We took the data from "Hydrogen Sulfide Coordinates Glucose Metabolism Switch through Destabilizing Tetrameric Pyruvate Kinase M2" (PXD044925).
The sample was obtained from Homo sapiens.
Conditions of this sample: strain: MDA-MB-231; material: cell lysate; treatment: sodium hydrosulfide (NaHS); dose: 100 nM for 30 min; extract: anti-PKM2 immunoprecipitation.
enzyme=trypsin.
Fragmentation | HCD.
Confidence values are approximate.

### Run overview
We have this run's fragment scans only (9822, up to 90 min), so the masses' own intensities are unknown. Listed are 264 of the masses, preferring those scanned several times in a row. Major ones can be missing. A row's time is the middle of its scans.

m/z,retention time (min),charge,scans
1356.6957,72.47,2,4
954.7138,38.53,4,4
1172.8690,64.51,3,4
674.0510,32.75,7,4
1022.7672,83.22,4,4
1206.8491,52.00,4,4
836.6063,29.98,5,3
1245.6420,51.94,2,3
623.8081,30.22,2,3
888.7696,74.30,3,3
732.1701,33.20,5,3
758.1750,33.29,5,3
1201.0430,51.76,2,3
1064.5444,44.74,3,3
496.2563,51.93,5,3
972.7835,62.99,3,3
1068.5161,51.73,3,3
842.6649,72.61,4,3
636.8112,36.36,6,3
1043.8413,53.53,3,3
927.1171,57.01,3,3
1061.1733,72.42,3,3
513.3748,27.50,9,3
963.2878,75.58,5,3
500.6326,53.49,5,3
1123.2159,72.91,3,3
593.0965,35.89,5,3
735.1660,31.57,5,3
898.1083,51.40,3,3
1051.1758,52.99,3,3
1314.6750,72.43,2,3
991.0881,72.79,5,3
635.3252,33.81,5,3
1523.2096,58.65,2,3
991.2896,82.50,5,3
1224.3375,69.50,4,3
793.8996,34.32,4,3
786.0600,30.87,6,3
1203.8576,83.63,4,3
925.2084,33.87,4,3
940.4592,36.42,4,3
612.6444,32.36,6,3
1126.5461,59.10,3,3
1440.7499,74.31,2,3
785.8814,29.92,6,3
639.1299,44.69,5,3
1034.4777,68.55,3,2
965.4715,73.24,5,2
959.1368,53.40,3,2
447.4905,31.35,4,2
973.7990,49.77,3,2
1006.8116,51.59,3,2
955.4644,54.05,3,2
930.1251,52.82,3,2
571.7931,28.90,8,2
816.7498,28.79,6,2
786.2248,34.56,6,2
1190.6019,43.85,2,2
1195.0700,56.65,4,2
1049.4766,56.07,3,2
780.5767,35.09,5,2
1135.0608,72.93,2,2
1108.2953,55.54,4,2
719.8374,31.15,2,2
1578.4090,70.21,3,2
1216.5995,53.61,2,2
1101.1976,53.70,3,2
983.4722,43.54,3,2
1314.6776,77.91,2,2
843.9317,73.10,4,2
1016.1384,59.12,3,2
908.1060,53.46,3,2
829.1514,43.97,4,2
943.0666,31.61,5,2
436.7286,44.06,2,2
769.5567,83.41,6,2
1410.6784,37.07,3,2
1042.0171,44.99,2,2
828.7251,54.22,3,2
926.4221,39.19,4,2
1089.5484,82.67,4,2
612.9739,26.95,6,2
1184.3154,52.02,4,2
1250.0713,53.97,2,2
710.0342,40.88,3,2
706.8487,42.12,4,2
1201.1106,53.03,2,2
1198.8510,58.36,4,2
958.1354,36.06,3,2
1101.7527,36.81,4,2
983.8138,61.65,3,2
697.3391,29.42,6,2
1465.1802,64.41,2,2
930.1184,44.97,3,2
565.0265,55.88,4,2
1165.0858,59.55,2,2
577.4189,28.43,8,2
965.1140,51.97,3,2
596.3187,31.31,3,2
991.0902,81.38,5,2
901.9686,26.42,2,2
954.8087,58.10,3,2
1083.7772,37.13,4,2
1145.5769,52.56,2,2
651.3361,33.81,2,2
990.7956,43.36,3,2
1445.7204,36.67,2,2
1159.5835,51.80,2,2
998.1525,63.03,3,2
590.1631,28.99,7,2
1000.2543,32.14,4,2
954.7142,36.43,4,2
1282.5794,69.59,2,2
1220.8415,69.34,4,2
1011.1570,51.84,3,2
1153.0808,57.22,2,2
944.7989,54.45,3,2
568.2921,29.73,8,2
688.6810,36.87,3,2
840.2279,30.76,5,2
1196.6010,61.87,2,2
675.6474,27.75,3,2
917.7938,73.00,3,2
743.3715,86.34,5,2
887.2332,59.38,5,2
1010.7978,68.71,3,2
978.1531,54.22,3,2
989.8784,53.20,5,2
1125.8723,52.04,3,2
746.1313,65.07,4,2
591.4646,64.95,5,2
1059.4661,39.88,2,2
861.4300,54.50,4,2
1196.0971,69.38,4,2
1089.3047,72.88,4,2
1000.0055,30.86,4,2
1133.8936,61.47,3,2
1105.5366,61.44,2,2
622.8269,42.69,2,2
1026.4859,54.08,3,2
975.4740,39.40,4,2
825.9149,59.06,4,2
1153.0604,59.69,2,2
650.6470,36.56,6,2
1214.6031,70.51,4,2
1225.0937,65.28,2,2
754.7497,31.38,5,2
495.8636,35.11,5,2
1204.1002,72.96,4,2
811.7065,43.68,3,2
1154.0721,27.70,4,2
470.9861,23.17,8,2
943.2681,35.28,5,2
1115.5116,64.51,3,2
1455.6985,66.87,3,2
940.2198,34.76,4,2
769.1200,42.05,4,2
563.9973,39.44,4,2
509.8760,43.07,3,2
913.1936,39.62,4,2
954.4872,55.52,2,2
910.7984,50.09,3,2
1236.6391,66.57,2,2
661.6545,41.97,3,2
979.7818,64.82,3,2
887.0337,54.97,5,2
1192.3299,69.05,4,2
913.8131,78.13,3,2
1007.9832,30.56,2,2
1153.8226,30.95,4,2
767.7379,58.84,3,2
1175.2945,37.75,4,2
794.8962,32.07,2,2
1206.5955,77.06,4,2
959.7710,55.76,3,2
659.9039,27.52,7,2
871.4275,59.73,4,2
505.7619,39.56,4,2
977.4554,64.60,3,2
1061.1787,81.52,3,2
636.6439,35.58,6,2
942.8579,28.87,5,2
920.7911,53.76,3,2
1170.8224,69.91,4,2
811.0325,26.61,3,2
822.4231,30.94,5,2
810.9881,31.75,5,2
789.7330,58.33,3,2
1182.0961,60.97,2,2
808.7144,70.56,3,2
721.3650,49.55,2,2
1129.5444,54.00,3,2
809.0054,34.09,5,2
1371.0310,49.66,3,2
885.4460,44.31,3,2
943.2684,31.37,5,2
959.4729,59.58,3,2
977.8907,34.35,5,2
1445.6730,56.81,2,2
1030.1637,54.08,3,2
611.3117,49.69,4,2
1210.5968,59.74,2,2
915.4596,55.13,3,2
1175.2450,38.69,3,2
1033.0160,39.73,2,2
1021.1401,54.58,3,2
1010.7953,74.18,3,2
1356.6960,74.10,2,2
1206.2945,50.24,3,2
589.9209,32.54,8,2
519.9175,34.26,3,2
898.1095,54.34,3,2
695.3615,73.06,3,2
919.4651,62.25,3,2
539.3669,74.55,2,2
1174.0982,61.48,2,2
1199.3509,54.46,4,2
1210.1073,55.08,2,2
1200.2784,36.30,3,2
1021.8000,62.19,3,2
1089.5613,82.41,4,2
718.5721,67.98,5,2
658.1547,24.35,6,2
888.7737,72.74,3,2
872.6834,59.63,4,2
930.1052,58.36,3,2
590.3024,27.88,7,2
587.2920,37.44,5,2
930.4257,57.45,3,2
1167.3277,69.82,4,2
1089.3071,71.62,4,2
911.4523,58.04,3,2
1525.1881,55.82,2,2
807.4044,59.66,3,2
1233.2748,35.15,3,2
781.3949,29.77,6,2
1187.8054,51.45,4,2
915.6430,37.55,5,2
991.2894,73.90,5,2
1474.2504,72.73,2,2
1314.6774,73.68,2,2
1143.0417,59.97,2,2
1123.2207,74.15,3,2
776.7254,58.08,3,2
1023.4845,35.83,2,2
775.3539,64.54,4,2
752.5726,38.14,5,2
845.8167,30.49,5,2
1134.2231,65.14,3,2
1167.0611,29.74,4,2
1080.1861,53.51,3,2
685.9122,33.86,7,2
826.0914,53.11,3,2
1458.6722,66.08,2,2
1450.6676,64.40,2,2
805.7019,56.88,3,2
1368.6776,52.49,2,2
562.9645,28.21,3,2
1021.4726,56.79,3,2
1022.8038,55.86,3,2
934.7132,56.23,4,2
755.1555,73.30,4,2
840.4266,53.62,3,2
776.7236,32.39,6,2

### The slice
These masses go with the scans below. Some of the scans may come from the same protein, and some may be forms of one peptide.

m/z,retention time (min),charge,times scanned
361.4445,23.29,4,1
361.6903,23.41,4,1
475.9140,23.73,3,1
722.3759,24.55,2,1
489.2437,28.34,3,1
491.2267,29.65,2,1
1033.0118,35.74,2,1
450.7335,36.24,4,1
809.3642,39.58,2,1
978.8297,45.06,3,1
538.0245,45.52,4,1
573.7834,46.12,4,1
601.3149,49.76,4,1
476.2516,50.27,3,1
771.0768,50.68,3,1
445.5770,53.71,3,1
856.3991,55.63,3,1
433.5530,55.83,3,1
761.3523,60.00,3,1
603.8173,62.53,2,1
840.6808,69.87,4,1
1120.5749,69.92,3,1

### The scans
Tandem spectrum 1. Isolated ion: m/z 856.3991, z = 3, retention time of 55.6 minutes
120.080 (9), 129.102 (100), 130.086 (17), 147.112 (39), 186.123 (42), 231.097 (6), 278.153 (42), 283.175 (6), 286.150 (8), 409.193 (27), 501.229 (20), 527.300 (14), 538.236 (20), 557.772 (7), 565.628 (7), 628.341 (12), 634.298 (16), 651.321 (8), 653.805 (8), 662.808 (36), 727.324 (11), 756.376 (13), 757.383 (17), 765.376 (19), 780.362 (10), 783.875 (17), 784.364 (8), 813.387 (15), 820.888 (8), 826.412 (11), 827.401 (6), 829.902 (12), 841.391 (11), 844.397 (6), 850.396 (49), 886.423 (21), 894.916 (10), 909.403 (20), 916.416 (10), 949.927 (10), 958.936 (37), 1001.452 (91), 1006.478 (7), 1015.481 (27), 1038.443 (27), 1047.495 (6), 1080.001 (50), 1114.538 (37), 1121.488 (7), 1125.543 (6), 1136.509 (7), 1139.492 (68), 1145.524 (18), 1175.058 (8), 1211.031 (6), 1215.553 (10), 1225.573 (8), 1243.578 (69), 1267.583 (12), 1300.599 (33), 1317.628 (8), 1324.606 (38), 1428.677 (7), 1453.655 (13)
Ranked matches: {"ERQITEEDLEGKTEEEIEMMK": "99%"}
Peaks accounted for: 129.102 y1-H2O, 130.086 y1-NH3, 147.112 y1, 186.123 int(GK), 231.097 int(TE), 278.153 y2, 286.150 b2, 409.193 y3, 501.229 b8²⁺, 538.236 y4, 557.772 b9²⁺, 628.341 b5, 634.298 y10²⁺, 651.321 y5, 653.805 y11-H2O²⁺, 662.808 y11²⁺, 727.324 y12²⁺, 756.376 b13-H2O²⁺, 757.383 b6, 765.376 b13²⁺, 780.362 y6, 783.875 y13²⁺, 813.387 y20³⁺, 820.888 b14-H2O²⁺, 829.902 b14²⁺, 841.391 y14²⁺, 850.396 precursor-H2O³⁺, 886.423 b7, 909.403 y7, 949.927 b16-H2O²⁺, 958.936 b16²⁺, 1001.452 b8, 1006.478 b17-H2O²⁺, 1015.481 b17²⁺, 1038.443 y8, 1080.001 b18²⁺, 1114.538 b9, 1121.488 y9-H2O, 1136.509 b19-H2O²⁺, 1139.492 y9, 1145.524 b19²⁺, 1211.031 b20²⁺, 1225.573 b10-H2O, 1243.578 b10, 1267.583 y10, 1300.599 b11, 1324.606 y11, 1428.677 b12, 1453.655 y12

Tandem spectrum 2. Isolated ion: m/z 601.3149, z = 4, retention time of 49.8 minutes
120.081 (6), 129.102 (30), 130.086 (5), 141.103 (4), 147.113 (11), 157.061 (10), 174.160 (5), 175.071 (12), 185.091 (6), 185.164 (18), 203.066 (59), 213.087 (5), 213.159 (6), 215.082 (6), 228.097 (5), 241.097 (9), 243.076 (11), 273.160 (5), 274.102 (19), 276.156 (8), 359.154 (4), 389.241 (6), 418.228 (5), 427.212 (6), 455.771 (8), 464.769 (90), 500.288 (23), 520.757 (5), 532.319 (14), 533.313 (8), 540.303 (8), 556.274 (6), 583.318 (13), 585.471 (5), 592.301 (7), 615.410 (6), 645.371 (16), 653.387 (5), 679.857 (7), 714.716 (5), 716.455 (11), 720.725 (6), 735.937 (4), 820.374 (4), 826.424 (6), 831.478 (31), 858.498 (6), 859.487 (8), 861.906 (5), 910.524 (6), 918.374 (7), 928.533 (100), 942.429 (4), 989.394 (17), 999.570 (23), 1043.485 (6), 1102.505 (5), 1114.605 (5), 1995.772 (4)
Ranked matches: unassigned

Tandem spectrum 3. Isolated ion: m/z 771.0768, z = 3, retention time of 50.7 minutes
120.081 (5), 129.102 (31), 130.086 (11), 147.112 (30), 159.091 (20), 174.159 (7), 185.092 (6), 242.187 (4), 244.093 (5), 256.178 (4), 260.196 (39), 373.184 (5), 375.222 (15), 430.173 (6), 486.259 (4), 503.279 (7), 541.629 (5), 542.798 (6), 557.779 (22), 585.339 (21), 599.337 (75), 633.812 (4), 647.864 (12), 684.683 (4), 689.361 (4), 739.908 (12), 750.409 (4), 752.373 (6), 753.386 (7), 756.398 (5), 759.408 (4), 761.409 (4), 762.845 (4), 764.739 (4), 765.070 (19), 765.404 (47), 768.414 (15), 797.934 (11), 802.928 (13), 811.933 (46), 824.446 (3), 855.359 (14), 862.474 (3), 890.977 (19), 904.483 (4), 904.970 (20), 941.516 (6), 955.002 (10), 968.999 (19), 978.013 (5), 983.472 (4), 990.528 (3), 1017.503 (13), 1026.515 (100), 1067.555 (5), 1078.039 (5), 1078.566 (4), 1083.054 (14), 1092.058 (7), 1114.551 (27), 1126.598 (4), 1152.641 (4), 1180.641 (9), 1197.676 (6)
Ranked matches: {"RSENRVVVSGLPPSGSWQDLK": "99%"}
Peaks accounted for: 129.102 y1-H2O, 130.086 y1-NH3, 147.112 y1, 159.091 imm W, 185.092 int(PS), 242.187 y2-H2O, 244.093 int(EN), 256.178 int(RV), 260.196 y2, 373.184 b3, 375.222 y3, 430.173 int(WQD), 486.259 y4-NH3, 503.279 y4, 542.798 b10²⁺, 557.779 y10²⁺, 599.337 b11²⁺, 647.864 b12²⁺, 689.361 y5, 739.908 b14²⁺, 759.408 b15-H2O²⁺, 765.070 precursor-H2O³⁺, 765.404 precursor-NH3³⁺, 768.414 b15²⁺, 802.928 b16-H2O²⁺, 811.933 b16²⁺, 824.446 b7-NH3, 904.483 y17-NH3²⁺, 904.970 b17²⁺, 968.999 b18²⁺, 1017.503 y9, 1026.515 b19²⁺, 1067.555 b10-NH3, 1083.054 b20²⁺, 1114.551 y10, 1180.641 b11-NH3, 1197.676 b11

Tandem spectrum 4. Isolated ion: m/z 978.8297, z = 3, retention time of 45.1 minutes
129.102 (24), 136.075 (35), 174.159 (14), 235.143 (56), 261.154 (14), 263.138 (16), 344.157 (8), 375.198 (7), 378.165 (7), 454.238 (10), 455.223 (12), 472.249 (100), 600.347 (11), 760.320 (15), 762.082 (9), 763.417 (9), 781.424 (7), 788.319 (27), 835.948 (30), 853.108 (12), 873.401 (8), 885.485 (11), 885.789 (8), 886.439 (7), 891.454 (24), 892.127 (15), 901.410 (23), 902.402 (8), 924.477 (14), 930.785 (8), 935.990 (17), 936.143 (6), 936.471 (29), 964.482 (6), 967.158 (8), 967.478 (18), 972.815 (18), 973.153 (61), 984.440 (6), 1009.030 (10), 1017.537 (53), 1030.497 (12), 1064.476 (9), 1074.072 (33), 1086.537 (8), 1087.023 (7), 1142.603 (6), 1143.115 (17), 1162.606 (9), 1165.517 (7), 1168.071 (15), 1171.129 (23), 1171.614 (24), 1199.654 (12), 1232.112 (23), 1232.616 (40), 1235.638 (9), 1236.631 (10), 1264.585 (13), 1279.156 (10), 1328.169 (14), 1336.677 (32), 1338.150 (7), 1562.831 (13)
Ranked matches: {"YVDSEGHLYTVPIREQGNIYKPNNK": "99%"}
Peaks accounted for: 129.102 y1-H2O, 136.075 imm Y, 235.143 a2, 261.154 y2, 263.138 b2, 375.198 y3, 378.165 b3, 454.238 y4-H2O, 455.223 y4-NH3, 472.249 y4, 600.347 y5, 760.320 a7, 763.417 y6, 788.319 b7, 835.948 y14²⁺, 853.108 y22³⁺, 885.485 y15²⁺, 891.454 y23³⁺, 901.410 b8, 924.477 y24³⁺, 972.815 precursor-H2O³⁺, 973.153 precursor-NH3³⁺, 1009.030 y17-NH3²⁺, 1017.537 y17²⁺, 1064.476 b9, 1074.072 y18²⁺, 1086.537 b19²⁺, 1142.603 y19²⁺, 1162.606 y20-NH3²⁺, 1165.517 b10, 1168.071 b20²⁺, 1171.129 y20²⁺, 1232.112 b21²⁺, 1232.616 b21²⁺+i, 1235.638 y21²⁺, 1264.585 b11, 1279.156 y22²⁺, 1328.169 y23-NH3²⁺, 1336.677 y23²⁺

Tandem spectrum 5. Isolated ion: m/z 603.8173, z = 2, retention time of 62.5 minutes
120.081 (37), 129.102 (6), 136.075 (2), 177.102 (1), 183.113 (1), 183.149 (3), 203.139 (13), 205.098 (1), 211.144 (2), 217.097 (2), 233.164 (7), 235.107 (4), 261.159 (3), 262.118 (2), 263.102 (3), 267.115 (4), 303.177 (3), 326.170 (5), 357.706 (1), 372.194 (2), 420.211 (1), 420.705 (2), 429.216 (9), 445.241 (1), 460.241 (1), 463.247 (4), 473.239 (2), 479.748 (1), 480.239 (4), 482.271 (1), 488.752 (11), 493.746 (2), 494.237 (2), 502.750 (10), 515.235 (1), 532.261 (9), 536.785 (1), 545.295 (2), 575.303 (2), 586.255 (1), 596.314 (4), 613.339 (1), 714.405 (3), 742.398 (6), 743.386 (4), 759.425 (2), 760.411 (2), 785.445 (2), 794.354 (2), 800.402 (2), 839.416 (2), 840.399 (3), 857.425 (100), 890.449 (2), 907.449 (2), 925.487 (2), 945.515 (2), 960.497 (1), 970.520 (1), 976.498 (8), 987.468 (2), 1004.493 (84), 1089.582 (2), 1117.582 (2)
Ranked matches: {"GGFNRPLDFIA": "99%"}
Peaks accounted for: 120.081 imm F, 177.102 int(GF-CO), 183.149 int(PL-CO), 203.139 y2, 205.098 int(GF), 211.144 int(PL), 233.164 int(FI-CO), 235.107 int(DF-CO), 261.159 int(FI), 262.118 b3, 263.102 int(DF), 326.170 int(PLD), 420.211 b8-H2O²⁺, 420.705 b8-NH3²⁺, 429.216 b8²⁺, 473.239 int(PLDF), 482.271 int(RPLD), 493.746 b9-H2O²⁺, 494.237 b9-NH3²⁺, 502.750 b9²⁺, 515.235 b5-NH3, 532.261 b5, 575.303 y10²⁺, 714.405 a7, 742.398 b7, 839.416 b8-H2O, 840.399 b8-NH3, 857.425 b8, 945.515 y8, 976.498 a9, 987.468 b9-NH3, 1004.493 b9, 1089.582 a10, 1117.582 b10

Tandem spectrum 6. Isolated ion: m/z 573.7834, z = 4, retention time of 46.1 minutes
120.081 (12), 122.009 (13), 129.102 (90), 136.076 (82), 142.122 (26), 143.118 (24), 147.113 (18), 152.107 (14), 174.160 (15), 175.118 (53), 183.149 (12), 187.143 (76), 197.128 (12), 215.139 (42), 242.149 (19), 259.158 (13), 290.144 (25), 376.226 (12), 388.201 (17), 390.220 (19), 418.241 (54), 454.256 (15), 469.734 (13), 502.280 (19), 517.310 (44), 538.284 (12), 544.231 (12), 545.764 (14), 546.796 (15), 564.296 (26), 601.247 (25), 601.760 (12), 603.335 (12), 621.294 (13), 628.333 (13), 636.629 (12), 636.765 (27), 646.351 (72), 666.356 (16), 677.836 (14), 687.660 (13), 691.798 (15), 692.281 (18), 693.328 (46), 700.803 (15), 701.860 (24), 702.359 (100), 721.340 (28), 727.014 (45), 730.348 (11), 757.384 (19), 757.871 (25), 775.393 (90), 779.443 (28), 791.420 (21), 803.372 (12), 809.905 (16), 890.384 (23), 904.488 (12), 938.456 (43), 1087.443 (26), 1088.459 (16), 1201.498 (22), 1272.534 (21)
Ranked matches: {"LTGIKHELQANC[+45.9877]YEEVKDR": "99%"}
Peaks accounted for: 136.076 imm Y, 175.118 y1, 187.143 a2, 197.128 b2-H2O, 215.139 b2, 242.149 int(LQ), 259.158 y4²⁺, 290.144 y2, 388.201 y6²⁺, 390.220 b7²⁺, 418.241 y3, 469.734 y7²⁺, 502.280 b9-NH3²⁺, 517.310 y4, 544.231 y8²⁺, 601.247 y9²⁺, 603.335 b11²⁺, 628.333 y5-H2O, 636.629 y15³⁺, 636.765 y10²⁺, 646.351 y5, 677.836 b12²⁺, 691.798 y11-H2O²⁺, 692.281 y11-NH3²⁺, 693.328 y17³⁺, 700.803 y11²⁺, 727.014 y18³⁺, 757.384 y6-H2O, 775.393 y6, 779.443 b7, 890.384 y14²⁺, 938.456 y7, 1087.443 y8, 1201.498 y9, 1272.534 y10

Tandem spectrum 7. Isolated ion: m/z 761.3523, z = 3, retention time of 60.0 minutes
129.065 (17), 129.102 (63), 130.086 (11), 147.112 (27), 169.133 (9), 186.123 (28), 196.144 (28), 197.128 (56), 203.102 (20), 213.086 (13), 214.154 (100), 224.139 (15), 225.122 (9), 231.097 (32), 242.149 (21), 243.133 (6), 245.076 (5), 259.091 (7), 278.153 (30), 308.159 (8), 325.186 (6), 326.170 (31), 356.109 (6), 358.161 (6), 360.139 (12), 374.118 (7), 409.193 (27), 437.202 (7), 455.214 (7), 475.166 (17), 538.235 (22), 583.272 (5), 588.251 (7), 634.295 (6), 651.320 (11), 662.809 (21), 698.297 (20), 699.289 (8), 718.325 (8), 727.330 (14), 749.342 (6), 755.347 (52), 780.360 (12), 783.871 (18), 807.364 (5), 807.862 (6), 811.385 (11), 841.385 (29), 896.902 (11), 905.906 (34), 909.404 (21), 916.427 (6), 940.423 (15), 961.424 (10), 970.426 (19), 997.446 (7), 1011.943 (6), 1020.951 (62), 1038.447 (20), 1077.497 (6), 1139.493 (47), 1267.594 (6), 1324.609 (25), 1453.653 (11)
Relative to scan 1, the neutral mass is about 285.14 Da lighter. Shared peaks include scan 1's y10, y10²⁺, y11, y11²⁺, y12, y12²⁺, y13²⁺ and y14²⁺.
Ranked matches: {"QITEEDLEGKTEEEIEMMK": "99%"}
Peaks accounted for: 129.102 y1-H2O, 130.086 y1-NH3, 147.112 y1, 186.123 int(GK), 203.102 int(TE-CO), 213.086 int(TE-H2O), 214.154 a2, 224.139 b2-H2O, 225.122 b2-NH3, 231.097 int(TE), 242.149 b2, 243.133 int(LE), 245.076 int(ED), 259.091 int(EE), 278.153 y2, 325.186 b3-H2O, 356.109 int(EED-H2O), 358.161 int(EDL), 360.139 int(TEE), 374.118 int(EED), 409.193 y3, 475.166 int(TEED), 538.235 y4, 583.272 b5-H2O, 634.295 y10²⁺, 651.320 y5, 662.809 y11²⁺, 698.297 b6-H2O, 718.325 y12-H2O²⁺, 727.330 y12²⁺, 755.347 precursor-H2O³⁺, 780.360 y6, 783.871 y13²⁺, 807.364 b14-H2O²⁺, 807.862 b14-H2O²⁺+i, 811.385 b7-H2O, 841.385 y14²⁺, 896.902 y15-H2O²⁺, 905.906 y15²⁺, 909.404 y7, 940.423 b8-H2O, 961.424 y16-H2O²⁺, 970.426 y16²⁺, 997.446 b9-H2O, 1011.943 y17-H2O²⁺, 1020.951 y17²⁺, 1038.447 y8, 1077.497 y18²⁺, 1139.493 y9, 1267.594 y10, 1324.609 y11, 1453.653 y12

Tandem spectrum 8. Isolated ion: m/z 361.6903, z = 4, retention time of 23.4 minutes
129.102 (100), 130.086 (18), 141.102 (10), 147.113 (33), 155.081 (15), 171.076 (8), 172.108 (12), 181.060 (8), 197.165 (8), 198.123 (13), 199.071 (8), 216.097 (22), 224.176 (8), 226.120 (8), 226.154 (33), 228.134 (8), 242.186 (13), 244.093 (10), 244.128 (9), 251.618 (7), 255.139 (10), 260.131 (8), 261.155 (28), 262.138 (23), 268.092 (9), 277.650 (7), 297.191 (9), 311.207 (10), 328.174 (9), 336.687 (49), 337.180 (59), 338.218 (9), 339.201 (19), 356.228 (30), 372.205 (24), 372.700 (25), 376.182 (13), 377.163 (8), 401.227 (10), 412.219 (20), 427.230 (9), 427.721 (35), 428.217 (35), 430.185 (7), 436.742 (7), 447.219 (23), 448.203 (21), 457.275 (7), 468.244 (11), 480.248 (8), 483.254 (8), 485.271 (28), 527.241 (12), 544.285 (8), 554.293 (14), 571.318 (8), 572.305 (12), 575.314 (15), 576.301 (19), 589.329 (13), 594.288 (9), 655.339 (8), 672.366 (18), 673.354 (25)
Ranked matches: {"KLNESQ[+0.9840]APKADNK": "70%", "KLNESQAPKADN[+0.9840]K": "20%"}
The doubt is over which residue is modified.
Fragments explained for the first candidate: 129.102 y1-H2O, 130.086 y1-NH3, 147.113 y1, 216.097 int(NE-CO), 224.176 b2-H2O, 226.154 int(PK), 228.134 int(LN), 242.186 b2, 244.093 int(NE), 244.128 y2-NH3, 261.155 y2, 277.650 b5-H2O²⁺, 297.191 int(APK), 328.174 y6-NH3²⁺, 336.687 y6²⁺, 338.218 b3-H2O, 339.201 b3-NH3, 356.228 b3, 372.205 y7²⁺, 376.182 y3, 412.219 int(PKAD), 427.721 y8-H2O²⁺, 428.217 y8-NH3²⁺, 447.219 y4, 457.275 a4, 468.244 b4-NH3, 485.271 b4, 554.293 b5-H2O, 572.305 b5, 575.314 y5, 655.339 y6-NH3, 672.366 y6

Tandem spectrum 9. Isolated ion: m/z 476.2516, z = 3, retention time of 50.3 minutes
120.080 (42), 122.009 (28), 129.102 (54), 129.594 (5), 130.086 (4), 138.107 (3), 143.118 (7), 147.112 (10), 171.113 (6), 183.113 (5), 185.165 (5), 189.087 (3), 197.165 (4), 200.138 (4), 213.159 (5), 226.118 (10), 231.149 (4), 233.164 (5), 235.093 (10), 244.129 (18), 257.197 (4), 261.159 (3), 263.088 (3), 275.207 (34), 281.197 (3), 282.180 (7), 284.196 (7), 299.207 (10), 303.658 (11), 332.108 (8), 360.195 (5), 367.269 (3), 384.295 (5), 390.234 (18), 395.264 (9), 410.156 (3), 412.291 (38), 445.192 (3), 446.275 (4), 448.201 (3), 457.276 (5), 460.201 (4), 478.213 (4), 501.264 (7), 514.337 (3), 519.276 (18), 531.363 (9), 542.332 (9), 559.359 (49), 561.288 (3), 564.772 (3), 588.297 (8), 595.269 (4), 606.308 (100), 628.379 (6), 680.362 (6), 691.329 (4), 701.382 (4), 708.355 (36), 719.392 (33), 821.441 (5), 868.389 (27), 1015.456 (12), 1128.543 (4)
Ranked matches: {"KAVLFC[+45.9877]LSEDKK": "99%"}
Peaks accounted for: 120.080 imm F, 129.102 y1-H2O, 129.594 y2-NH3²⁺, 130.086 y1-NH3, 138.107 y2²⁺, 143.118 int(AV-CO), 147.112 y1, 171.113 int(AV), 183.113 b2-NH3, 185.165 int(VL-CO), 200.138 b2, 213.159 int(VL), 233.164 int(LF-CO), 235.093 int(C[+45.9877]L-CO), 244.129 int(DK), 257.197 y2-H2O, 261.159 int(LF), 263.088 int(C[+45.9877]L), 275.207 y2, 281.197 b3-H2O, 282.180 b3-NH3, 284.196 int(AVL), 299.207 b3, 303.658 y5²⁺, 332.108 int(SED), 360.195 y6²⁺, 384.295 a4, 390.234 y3, 395.264 b4-NH3, 410.156 int(LFC[+45.9877]), 412.291 b4, 445.192 int(LSED), 460.201 int(SEDK), 501.264 y4-H2O, 519.276 y4, 531.363 a5, 542.332 b5-NH3, 559.359 b5, 564.772 y9²⁺, 588.297 y5-H2O, 606.308 y5, 680.362 a6, 691.329 b6-NH3, 701.382 y6-H2O, 708.355 b6, 719.392 y6, 821.441 b7, 868.389 y7, 1015.456 y8, 1128.543 y9

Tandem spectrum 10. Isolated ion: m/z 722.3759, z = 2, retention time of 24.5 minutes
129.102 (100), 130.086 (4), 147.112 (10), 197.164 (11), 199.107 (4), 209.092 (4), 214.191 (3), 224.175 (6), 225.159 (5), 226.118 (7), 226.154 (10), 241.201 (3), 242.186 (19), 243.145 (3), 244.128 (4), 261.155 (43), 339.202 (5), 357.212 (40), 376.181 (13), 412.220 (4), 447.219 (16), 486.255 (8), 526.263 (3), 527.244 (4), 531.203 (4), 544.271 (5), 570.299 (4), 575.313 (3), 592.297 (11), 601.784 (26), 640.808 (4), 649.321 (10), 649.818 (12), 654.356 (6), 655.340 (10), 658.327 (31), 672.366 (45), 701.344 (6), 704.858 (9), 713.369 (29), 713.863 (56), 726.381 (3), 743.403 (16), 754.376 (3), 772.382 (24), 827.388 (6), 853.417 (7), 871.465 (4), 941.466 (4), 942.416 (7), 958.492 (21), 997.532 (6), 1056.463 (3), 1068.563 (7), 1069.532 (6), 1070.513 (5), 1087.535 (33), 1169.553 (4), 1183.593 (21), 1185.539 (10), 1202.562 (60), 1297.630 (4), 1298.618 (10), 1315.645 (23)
Ranked matches: {"KLN[+0.9840]ESQAPKADNK": "99%"}
Peaks accounted for: 129.102 y1-H2O, 130.086 y1-NH3, 147.112 y1, 214.191 a2, 224.175 b2-H2O, 225.159 b2-NH3, 226.154 int(PK), 242.186 b2, 243.145 y2-H2O, 244.128 y2-NH3, 261.155 y2, 339.202 b3-H2O, 357.212 b3, 376.181 y3, 412.220 int(PKAD), 447.219 y4, 486.255 b4, 526.263 int(PKADN), 544.271 y10²⁺, 575.313 y5, 592.297 b11²⁺, 601.784 y11²⁺, 640.808 b12-NH3²⁺, 649.321 b12²⁺, 649.818 y12-NH3²⁺, 654.356 y6-H2O, 655.340 y6-NH3, 658.327 y12²⁺, 672.366 y6, 701.344 b6, 713.369 precursor-H2O²⁺, 713.863 precursor-NH3²⁺, 726.381 y7-NH3, 743.403 y7, 754.376 b7-H2O, 772.382 b7, 871.465 y8, 941.466 y9-NH3, 958.492 y9, 997.532 b9, 1068.563 b10, 1069.532 y10-H2O, 1070.513 y10-NH3, 1087.535 y10, 1183.593 b11, 1185.539 y11-NH3, 1202.562 y11, 1297.630 b12, 1298.618 y12-NH3, 1315.645 y12

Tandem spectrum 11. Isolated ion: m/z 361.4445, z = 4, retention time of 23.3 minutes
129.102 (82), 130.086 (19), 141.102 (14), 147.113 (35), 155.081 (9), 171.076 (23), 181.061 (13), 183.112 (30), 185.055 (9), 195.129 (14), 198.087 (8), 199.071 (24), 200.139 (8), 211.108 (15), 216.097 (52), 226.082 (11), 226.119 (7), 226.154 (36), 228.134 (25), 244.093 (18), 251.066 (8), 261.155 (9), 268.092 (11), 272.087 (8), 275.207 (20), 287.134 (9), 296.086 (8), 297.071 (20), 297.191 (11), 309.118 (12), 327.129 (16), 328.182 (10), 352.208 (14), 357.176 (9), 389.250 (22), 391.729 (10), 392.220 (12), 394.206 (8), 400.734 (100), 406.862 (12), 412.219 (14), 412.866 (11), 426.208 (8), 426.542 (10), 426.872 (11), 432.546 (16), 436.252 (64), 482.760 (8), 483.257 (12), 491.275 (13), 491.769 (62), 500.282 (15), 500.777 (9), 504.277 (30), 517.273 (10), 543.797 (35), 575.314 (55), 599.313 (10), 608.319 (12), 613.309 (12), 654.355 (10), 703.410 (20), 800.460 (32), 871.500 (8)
Ranked matches: no reliable match

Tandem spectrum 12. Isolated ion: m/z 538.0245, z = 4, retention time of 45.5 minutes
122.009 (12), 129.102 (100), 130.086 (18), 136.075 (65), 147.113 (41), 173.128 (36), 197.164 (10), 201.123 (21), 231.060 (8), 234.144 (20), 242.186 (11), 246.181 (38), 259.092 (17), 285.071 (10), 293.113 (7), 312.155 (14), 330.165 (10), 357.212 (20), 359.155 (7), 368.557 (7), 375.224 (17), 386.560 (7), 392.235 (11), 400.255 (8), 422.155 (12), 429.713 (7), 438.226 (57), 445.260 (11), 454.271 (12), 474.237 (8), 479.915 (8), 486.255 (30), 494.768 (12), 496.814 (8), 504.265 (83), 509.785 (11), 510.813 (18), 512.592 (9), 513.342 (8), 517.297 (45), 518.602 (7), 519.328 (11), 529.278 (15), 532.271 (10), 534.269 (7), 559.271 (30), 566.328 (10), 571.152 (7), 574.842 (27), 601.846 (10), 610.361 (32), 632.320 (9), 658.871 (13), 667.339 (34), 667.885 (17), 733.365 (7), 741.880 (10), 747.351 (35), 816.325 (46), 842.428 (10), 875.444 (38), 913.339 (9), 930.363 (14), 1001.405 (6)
Ranked matches: {"KLTGIKHELQANC[+45.9877]YEEVK": "99%"}
Peaks accounted for: 129.102 y1-H2O, 130.086 y1-NH3, 136.075 imm Y, 147.113 y1, 242.186 b2, 246.181 y2, 259.092 int(EE), 293.113 int(YE), 357.212 y3-H2O, 375.224 y3, 400.255 b4, 422.155 int(YEE), 445.260 b12³⁺, 454.271 b8²⁺, 486.255 y4-H2O, 504.265 y4, 510.813 b9²⁺, 513.342 b5, 566.328 b10-NH3²⁺, 571.152 int(C[+45.9877]YEE), 574.842 b10²⁺, 601.846 b11-NH3²⁺, 610.361 b11²⁺, 658.871 b12-NH3²⁺, 733.365 b13-NH3²⁺, 741.880 b13²⁺, 816.325 y6, 913.339 y7-NH3, 930.363 y7, 1001.405 y8

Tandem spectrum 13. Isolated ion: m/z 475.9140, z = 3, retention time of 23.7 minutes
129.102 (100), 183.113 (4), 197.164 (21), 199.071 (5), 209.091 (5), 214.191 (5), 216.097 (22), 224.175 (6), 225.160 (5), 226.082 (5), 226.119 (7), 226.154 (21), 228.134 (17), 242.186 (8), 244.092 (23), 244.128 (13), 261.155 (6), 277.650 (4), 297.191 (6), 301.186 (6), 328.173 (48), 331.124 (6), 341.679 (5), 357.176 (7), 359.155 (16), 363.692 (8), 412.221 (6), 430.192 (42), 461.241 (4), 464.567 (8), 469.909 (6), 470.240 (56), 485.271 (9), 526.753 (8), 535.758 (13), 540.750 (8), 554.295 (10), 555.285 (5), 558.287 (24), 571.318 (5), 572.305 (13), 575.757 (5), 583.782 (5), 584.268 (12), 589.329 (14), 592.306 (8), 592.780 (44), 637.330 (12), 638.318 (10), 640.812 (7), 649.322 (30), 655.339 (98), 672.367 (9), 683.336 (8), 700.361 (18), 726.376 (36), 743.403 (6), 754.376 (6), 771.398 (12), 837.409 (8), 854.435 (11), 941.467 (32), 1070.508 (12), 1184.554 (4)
Against scan 10, the neutral mass is about 18.02 Da lighter. The peaks in common include scan 10's b2. Shifted by that mass, divided by the ion's charge: that scan's y11 to 1184.554, y11²⁺ to 592.780, y12²⁺ to 649.322.
Ranked matches: {"KLNESQAPKADN[-17.0265]K": "75%", "something unlisted": "25%"}
Peaks accounted for: 129.102 y1-H2O, 214.191 a2, 216.097 int(SQ), 224.175 b2-H2O, 225.160 b2-NH3, 226.082 int(NE-H2O), 226.119 y2-H2O, 226.154 int(PK), 228.134 int(LN), 242.186 b2, 244.092 int(NE), 244.128 y2, 277.650 b5-H2O²⁺, 297.191 int(APK), 328.173 y6²⁺, 331.124 int(NES), 341.679 b6-H2O²⁺, 357.176 int(LNE), 359.155 y3, 363.692 y7²⁺, 412.221 int(PKAD), 430.192 y4, 469.909 precursor-H2O³⁺, 470.240 precursor-NH3³⁺, 485.271 b4, 526.753 y10-H2O²⁺, 535.758 y10²⁺, 554.295 b5-H2O, 558.287 y5, 572.305 b5, 584.268 y11-NH3²⁺, 592.780 y11²⁺, 637.330 y6-H2O, 638.318 y6-NH3, 640.812 y12-NH3²⁺, 649.322 y12²⁺, 655.339 y6, 672.367 a6, 683.336 b6-NH3, 700.361 b6, 726.376 y7, 743.403 a7, 754.376 b7-NH3, 771.398 b7, 837.409 y8-NH3, 854.435 y8, 941.467 y9, 1070.508 y10, 1184.554 y11

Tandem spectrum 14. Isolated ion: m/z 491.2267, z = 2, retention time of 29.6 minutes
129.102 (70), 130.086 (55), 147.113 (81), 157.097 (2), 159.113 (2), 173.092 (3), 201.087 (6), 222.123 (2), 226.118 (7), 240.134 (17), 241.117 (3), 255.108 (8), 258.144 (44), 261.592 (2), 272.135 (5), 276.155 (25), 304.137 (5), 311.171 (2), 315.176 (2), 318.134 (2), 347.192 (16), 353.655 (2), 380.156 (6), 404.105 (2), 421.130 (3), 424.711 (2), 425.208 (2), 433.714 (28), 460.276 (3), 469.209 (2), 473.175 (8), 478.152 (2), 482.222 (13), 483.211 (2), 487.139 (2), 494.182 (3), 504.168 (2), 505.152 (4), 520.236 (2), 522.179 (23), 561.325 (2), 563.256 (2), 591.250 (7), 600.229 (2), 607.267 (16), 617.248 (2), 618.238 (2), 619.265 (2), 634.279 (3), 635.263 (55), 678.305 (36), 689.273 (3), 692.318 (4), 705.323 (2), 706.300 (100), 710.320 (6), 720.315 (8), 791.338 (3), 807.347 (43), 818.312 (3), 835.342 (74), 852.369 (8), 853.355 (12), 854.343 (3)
Ranked matches: {"DRC[+45.9877]TLAEK": "99%"}
Peaks accounted for: 129.102 y1-H2O, 130.086 y1-NH3, 147.113 y1, 173.092 int(AE-CO), 201.087 int(AE), 255.108 b2-NH3, 258.144 y2-H2O, 261.592 b4²⁺, 272.135 b2, 276.155 y2, 318.134 b5²⁺, 347.192 y3, 353.655 b6²⁺, 404.105 b3-NH3, 421.130 b3, 424.711 y7-H2O²⁺, 433.714 y7²⁺, 460.276 y4, 482.222 precursor-H2O²⁺, 494.182 a4, 504.168 b4-H2O, 505.152 b4-NH3, 520.236 int(RC[+45.9877]TL), 522.179 b4, 561.325 y5, 607.267 a5, 617.248 b5-H2O, 618.238 b5-NH3, 635.263 b5, 678.305 a6, 689.273 b6-NH3, 706.300 b6, 710.320 y6, 807.347 a7, 818.312 b7-NH3, 835.342 b7

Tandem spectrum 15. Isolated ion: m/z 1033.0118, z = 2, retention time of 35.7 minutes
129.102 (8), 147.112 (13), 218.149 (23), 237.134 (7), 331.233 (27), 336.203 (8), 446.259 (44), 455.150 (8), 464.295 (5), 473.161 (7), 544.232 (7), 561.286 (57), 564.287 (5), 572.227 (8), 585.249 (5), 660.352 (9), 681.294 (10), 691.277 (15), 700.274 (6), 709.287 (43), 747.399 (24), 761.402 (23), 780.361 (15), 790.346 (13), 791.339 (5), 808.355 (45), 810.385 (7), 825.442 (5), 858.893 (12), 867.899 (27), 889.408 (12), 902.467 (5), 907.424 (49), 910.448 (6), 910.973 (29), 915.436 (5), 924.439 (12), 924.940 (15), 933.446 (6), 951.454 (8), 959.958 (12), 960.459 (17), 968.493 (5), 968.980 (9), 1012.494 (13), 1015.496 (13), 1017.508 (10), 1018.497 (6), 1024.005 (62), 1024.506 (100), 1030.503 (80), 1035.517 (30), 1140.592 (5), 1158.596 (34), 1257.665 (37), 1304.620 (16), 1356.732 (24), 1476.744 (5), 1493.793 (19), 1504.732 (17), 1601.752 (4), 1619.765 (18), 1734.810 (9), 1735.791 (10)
Ranked matches: unknown

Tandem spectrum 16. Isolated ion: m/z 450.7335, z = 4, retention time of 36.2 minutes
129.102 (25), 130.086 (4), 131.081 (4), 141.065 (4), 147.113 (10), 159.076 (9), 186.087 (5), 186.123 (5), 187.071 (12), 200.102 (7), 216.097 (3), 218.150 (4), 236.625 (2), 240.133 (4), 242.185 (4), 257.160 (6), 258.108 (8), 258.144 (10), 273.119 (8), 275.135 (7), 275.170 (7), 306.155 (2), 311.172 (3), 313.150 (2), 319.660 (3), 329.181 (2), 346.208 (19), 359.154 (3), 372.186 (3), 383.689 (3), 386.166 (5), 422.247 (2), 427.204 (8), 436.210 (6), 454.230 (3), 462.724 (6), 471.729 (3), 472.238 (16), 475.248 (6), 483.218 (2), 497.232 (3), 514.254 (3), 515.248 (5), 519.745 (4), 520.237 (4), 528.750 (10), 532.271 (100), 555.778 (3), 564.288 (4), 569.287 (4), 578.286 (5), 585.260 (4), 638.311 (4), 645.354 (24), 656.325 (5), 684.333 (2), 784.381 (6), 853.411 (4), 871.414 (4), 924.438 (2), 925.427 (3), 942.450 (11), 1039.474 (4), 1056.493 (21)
Ranked matches: {"LKDDPSQSANVLGEAQK": "98%"}
Peaks accounted for: 129.102 y1-H2O, 130.086 y1-NH3, 131.081 int(SA-CO), 141.065 int(SA-H2O), 147.113 y1, 159.076 int(SA), 186.087 int(AN), 187.071 int(GE), 200.102 int(AQ), 216.097 int(SQ), 236.625 b4²⁺, 242.185 b2, 257.160 y2-H2O, 258.108 int(GEA), 258.144 y2-NH3, 273.119 int(SAN), 275.170 y2, 313.150 int(PSQ), 319.660 b6-H2O²⁺, 329.181 y3-NH3, 346.208 y3, 359.154 int(KDD), 372.186 int(SANV), 383.689 b7-H2O²⁺, 386.166 int(GEAQ), 427.204 b8-H2O²⁺, 436.210 b8²⁺, 454.230 b4-H2O, 462.724 b9-H2O²⁺, 471.729 b9²⁺, 472.238 b4, 475.248 y4, 515.248 y5-NH3, 519.745 b10-H2O²⁺, 520.237 b10-NH3²⁺, 528.750 b10²⁺, 532.271 y5, 564.288 y11-NH3²⁺, 569.287 b5, 578.286 b11²⁺, 585.260 int(PSQSAN), 638.311 b6-H2O, 645.354 y6, 656.325 b6, 784.381 b7, 871.414 b8, 924.438 b9-H2O, 925.427 b9-NH3, 942.450 b9, 1039.474 b10-NH3, 1056.493 b10

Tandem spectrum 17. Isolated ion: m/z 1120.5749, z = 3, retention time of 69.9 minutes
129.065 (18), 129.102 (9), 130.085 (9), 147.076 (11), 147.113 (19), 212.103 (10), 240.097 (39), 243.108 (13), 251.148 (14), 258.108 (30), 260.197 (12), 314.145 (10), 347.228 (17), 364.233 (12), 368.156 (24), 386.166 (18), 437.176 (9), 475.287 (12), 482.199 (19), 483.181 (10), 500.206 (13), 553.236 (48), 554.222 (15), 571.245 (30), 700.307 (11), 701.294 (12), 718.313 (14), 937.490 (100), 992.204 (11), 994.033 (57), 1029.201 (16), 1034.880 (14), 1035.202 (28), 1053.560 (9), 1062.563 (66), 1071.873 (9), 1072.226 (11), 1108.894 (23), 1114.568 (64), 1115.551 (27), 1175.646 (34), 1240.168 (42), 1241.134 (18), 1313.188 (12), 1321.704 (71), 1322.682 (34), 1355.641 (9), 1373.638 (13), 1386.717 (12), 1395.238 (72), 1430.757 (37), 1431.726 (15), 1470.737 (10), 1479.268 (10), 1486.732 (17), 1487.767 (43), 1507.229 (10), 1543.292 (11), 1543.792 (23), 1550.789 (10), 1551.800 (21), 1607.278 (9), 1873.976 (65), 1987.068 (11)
Ranked matches: {"EQQNAFYEILHLPNLTEEQRNGFIQSLK": "99%"}
Peaks accounted for: 129.102 y1-H2O, 130.085 y1-NH3, 147.113 y1, 212.103 int(PN), 240.097 b2-H2O, 243.108 int(QN), 251.148 int(LH), 258.108 b2, 260.197 y2, 314.145 int(QNA), 347.228 y3, 364.233 int(ILH), 368.156 b3-H2O, 386.166 b3, 475.287 y4, 482.199 b4-H2O, 483.181 b4-NH3, 500.206 b4, 553.236 b5-H2O, 554.222 b5-NH3, 571.245 b5, 700.307 b6-H2O, 701.294 b6-NH3, 718.313 b6, 937.490 y16²⁺, 994.033 y17²⁺, 1053.560 y18-H2O²⁺, 1062.563 y18²⁺, 1114.568 precursor-H2O³⁺, 1175.646 y20²⁺, 1240.168 y21²⁺, 1313.188 y22-NH3²⁺, 1321.704 y22²⁺, 1355.641 b11-H2O, 1373.638 b11, 1386.717 y23-NH3²⁺, 1395.238 y23²⁺, 1430.757 y24²⁺, 1431.726 y12-NH3, 1479.268 y25-NH3²⁺, 1486.732 b12, 1487.767 y25²⁺, 1507.229 b25²⁺, 1543.292 y26-NH3²⁺, 1543.792 y26-NH3²⁺+i, 1551.800 y26²⁺, 1873.976 y16, 1987.068 y17

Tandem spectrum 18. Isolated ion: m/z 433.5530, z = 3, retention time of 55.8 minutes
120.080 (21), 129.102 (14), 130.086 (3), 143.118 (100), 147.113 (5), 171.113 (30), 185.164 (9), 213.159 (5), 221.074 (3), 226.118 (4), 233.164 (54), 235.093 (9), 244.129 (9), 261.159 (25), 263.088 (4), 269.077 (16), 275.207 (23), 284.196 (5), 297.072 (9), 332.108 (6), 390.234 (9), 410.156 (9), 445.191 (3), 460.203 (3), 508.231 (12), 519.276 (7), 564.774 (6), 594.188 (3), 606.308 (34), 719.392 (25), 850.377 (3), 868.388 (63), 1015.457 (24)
Relative to scan 9, this peptide measures about 128.10 Da lighter. The peaks in common include that scan's y2, y3, y4, y5, y6, y7, y8 and y9²⁺. Moved by the same mass: that scan's b3 to 171.113 (b2 here), b4 to 284.196 (b3 here).
Ranked matches: {"AVLFC[+45.9877]LSEDKK": "99%"}
Peaks accounted for: 120.080 imm F, 129.102 y1-H2O, 130.086 y1-NH3, 143.118 a2, 147.113 y1, 171.113 b2, 185.164 int(VL-CO), 213.159 int(VL), 233.164 int(LF-CO), 235.093 int(C[+45.9877]L-CO), 244.129 int(DK), 261.159 int(LF), 263.088 int(C[+45.9877]L), 269.077 int(FC[+45.9877]-CO), 275.207 y2, 284.196 b3, 297.072 int(FC[+45.9877]), 332.108 int(SED), 390.234 y3, 410.156 int(LFC[+45.9877]), 445.191 int(LSED), 460.203 int(SEDK), 508.231 y8²⁺, 519.276 y4, 564.774 y9²⁺, 606.308 y5, 719.392 y6, 850.377 y7-H2O, 868.388 y7, 1015.457 y8

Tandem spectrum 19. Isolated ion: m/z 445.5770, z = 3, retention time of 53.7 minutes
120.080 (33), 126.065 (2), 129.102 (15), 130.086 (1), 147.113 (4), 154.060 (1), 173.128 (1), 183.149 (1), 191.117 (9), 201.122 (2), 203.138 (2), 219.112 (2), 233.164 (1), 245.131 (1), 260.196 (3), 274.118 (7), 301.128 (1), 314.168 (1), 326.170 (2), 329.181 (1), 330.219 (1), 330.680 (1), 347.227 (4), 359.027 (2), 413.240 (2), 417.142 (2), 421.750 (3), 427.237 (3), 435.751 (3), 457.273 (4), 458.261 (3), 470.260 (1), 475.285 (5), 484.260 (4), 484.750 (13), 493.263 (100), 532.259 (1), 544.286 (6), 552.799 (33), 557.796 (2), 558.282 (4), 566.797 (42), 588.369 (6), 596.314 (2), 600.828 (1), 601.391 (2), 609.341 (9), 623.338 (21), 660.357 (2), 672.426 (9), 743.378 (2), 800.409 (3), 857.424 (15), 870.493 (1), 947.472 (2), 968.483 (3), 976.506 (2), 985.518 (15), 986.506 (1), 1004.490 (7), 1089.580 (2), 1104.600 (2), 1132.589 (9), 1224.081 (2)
Against scan 5, this peptide measures about 128.09 Da heavier. Shared peaks include scan 5's y2. Shifted by that mass, divided by the ion's charge: scan 5's b5 to 660.357 (b6 here), b7 to 870.493 (b8 here), b8 to 985.518 (b9 here), b8²⁺ to 493.263 (b9²⁺ here), b9 to 1132.589 (b10 here).
Ranked matches: {"KGGFNRPLDFIA": "90%"}
Peaks accounted for: 120.080 imm F, 203.138 y2, 326.170 int(PLD), 330.680 b6²⁺, 427.237 b8-NH3²⁺, 435.751 b8²⁺, 484.260 b9-H2O²⁺, 484.750 b9-NH3²⁺, 493.263 b9²⁺, 557.796 b10-H2O²⁺, 558.282 b10-NH3²⁺, 566.797 b10²⁺, 623.338 b11²⁺, 660.357 b6, 870.493 b8, 968.483 b9-NH3, 985.518 b9, 1132.589 b10

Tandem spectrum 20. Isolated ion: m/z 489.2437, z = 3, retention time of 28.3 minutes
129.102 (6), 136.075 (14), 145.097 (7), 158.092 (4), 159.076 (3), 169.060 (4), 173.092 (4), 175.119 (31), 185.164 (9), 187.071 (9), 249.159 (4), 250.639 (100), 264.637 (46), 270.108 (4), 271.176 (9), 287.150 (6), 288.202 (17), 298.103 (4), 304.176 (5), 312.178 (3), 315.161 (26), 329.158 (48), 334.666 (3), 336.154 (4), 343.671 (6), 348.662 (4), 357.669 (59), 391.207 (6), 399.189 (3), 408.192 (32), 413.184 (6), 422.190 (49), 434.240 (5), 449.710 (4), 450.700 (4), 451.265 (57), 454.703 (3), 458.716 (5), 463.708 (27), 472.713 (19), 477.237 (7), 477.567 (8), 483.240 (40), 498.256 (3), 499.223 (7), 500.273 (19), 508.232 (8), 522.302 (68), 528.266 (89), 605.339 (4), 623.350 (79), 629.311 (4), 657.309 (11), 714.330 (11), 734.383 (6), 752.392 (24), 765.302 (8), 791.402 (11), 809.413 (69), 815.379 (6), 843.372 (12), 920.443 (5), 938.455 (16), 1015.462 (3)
Ranked matches: {"FRSHEGETAYIR": "99%"}
Peaks accounted for: 136.075 imm Y, 145.097 int(TA-CO), 158.092 y1-NH3, 159.076 int(EG-CO), 169.060 int(EG-H2O), 173.092 int(TA), 175.119 y1, 187.071 int(EG), 264.637 b4²⁺, 271.176 y2-NH3, 287.150 b2-NH3, 288.202 y2, 304.176 b2, 312.178 y5²⁺, 329.158 b5²⁺, 336.154 int(TAY), 348.662 b6-H2O²⁺, 357.669 b6²⁺, 391.207 b3, 413.184 b7-H2O²⁺, 422.190 b7²⁺, 434.240 y3-NH3, 451.265 y3, 463.708 b8-H2O²⁺, 472.713 b8²⁺, 483.240 precursor-H2O³⁺, 499.223 b9-H2O²⁺, 500.273 a4, 508.232 b9²⁺, 522.302 y4, 528.266 b4, 605.339 y5-H2O, 623.350 y5, 629.311 a5, 657.309 b5, 714.330 b6, 734.383 y6-H2O, 752.392 y6, 791.402 y7-H2O, 809.413 y7, 815.379 a7, 843.372 b7, 920.443 y8-H2O, 938.455 y8, 1015.462 b9

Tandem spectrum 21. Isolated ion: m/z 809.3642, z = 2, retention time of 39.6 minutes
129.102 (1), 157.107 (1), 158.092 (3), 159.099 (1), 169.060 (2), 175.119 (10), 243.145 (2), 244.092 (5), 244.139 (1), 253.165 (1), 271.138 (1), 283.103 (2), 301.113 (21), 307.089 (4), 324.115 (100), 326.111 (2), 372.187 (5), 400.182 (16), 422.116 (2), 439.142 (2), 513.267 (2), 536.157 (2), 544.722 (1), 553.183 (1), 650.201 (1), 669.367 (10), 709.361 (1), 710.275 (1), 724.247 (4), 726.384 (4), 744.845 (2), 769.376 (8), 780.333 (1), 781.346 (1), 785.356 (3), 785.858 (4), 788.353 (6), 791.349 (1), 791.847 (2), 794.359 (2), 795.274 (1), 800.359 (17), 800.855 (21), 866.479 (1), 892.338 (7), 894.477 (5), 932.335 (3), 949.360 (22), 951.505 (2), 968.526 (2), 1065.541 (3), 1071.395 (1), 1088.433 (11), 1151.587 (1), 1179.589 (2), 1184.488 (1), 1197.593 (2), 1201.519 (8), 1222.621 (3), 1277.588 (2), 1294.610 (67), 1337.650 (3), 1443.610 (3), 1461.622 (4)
Ranked matches: {"[+42.0106]-SGGGVIRGPAGNNDC[+45.9877]R": "99%"}
Peaks accounted for: 157.107 y1-H2O, 158.092 y1-NH3, 169.060 b2-H2O, 175.119 y1, 244.092 b3, 271.138 int(GGGV), 283.103 b4-H2O, 301.113 b4, 307.089 y2-NH3, 324.115 y2, 372.187 a5, 400.182 b5, 422.116 y3-NH3, 439.142 y3, 513.267 b6, 536.157 y4-NH3, 544.722 y10-NH3²⁺, 553.183 y4, 650.201 y5-NH3, 669.367 b7, 709.361 b8-NH3, 724.247 y6, 726.384 b8, 744.845 y15²⁺, 800.359 precursor-H2O²⁺, 800.855 precursor-NH3²⁺, 866.479 a10, 892.338 y8, 894.477 b10, 932.335 y9-NH3, 949.360 y9, 951.505 b11, 1065.541 b12, 1088.433 y10-NH3, 1151.587 a13, 1179.589 b13, 1201.519 y11-NH3, 1277.588 b14-NH3, 1294.610 b14, 1443.610 b15

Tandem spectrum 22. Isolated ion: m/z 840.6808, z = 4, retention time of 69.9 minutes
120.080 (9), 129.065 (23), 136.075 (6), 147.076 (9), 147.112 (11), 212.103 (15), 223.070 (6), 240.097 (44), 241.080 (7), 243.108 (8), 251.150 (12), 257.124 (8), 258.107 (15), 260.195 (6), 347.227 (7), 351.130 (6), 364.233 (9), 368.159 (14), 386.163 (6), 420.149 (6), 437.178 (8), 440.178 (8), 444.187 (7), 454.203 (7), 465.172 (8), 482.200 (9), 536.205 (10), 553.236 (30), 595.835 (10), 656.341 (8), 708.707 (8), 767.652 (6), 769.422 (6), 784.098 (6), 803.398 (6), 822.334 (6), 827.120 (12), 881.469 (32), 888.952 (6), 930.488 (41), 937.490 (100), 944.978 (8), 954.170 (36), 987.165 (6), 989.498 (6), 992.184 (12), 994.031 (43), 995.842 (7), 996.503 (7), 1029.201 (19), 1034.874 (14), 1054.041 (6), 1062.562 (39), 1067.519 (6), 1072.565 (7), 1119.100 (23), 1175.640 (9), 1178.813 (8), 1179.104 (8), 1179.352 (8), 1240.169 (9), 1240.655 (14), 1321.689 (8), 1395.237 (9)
The same neutral mass as scan 17, at another charge and at about the same time. Shared peaks include that scan's y3, y16²⁺, y17²⁺, y18²⁺, y20²⁺, y21²⁺, y22²⁺ and y23²⁺.
Ranked matches: {"EQQNAFYEILHLPNLTEEQRNGFIQSLK": "99%"}
Peaks accounted for: 120.080 imm F, 136.075 imm Y, 147.112 y1, 212.103 int(PN), 240.097 b2-H2O, 241.080 b2-NH3, 243.108 int(QN), 251.150 int(LH), 257.124 int(QQ), 258.107 b2, 260.195 y2, 347.227 y3, 364.233 int(ILH), 368.159 b3-H2O, 386.163 b3, 440.178 int(FYE), 482.200 b4-H2O, 553.236 b5-H2O, 595.835 y10²⁺, 708.707 y18³⁺, 784.098 y20³⁺, 827.120 y21³⁺, 881.469 y22³⁺, 888.952 y15²⁺, 930.488 y23³⁺, 937.490 y16²⁺, 954.170 y24³⁺, 992.184 y25³⁺, 994.031 y17²⁺, 1034.874 y26³⁺, 1054.041 y18-NH3²⁺, 1062.562 y18²⁺, 1119.100 y19²⁺, 1175.640 y20²⁺, 1240.169 y21²⁺, 1321.689 y22²⁺, 1395.237 y23²⁺

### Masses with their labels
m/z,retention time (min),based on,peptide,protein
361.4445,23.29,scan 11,unknown,-
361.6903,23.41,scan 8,KLNESQ[+0.9840]APKADNK (site uncertain),-
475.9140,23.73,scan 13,KLNESQAPKADN[-17.0265]K (uncertain),-
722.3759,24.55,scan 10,KLN[+0.9840]ESQAPKADNK,-
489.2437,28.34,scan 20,FRSHEGETAYIR,SRSF1
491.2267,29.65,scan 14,DRC[+45.9877]TLAEK,CFL1
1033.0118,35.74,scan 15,unknown,-
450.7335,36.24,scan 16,LKDDPSQSANVLGEAQK,-
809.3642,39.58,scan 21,[+42.0106]-SGGGVIRGPAGNNDC[+45.9877]R,SRSF1
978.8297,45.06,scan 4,YVDSEGHLYTVPIREQGNIYKPNNK,CAV1
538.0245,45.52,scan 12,KLTGIKHELQANC[+45.9877]YEEVK,CFL1
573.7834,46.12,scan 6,LTGIKHELQANC[+45.9877]YEEVKDR,CFL1
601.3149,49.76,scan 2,unknown,-
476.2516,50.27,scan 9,KAVLFC[+45.9877]LSEDKK,CFL1
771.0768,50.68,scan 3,RSENRVVVSGLPPSGSWQDLK,SRSF1
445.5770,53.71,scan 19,KGGFNRPLDFIA,SNRNP27
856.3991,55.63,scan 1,ERQITEEDLEGKTEEEIEMMK,SNRNP27
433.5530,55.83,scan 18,AVLFC[+45.9877]LSEDKK,CFL1
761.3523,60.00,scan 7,QITEEDLEGKTEEEIEMMK,SNRNP27
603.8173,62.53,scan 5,GGFNRPLDFIA,SNRNP27
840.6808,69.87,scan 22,EQQNAFYEILHLPNLTEEQRNGFIQSLK,-
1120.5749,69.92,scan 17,EQQNAFYEILHLPNLTEEQRNGFIQSLK,-

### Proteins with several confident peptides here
- Scans 1, 5, 7 and 19: 4 peptides of U4/U6.U5 small nuclear ribonucleoprotein 27 kDa protein (SNRNP27, Q8WVK2). These scans cover residues 85-105 and 144-155 of its 155 residues.
- Scans 3, 20 and 21: 3 peptides of Serine/arginine-rich splicing factor 1 (SRSF1, Q07955). These scans cover residues 2-17, 118-138 and 180-191 of its 248 residues.
- Scans 6, 9, 12, 14 and 18: 5 peptides of Cofilin-1 (CFL1, P23528). These scans cover residues 34-45 and 127-152 of its 166 residues.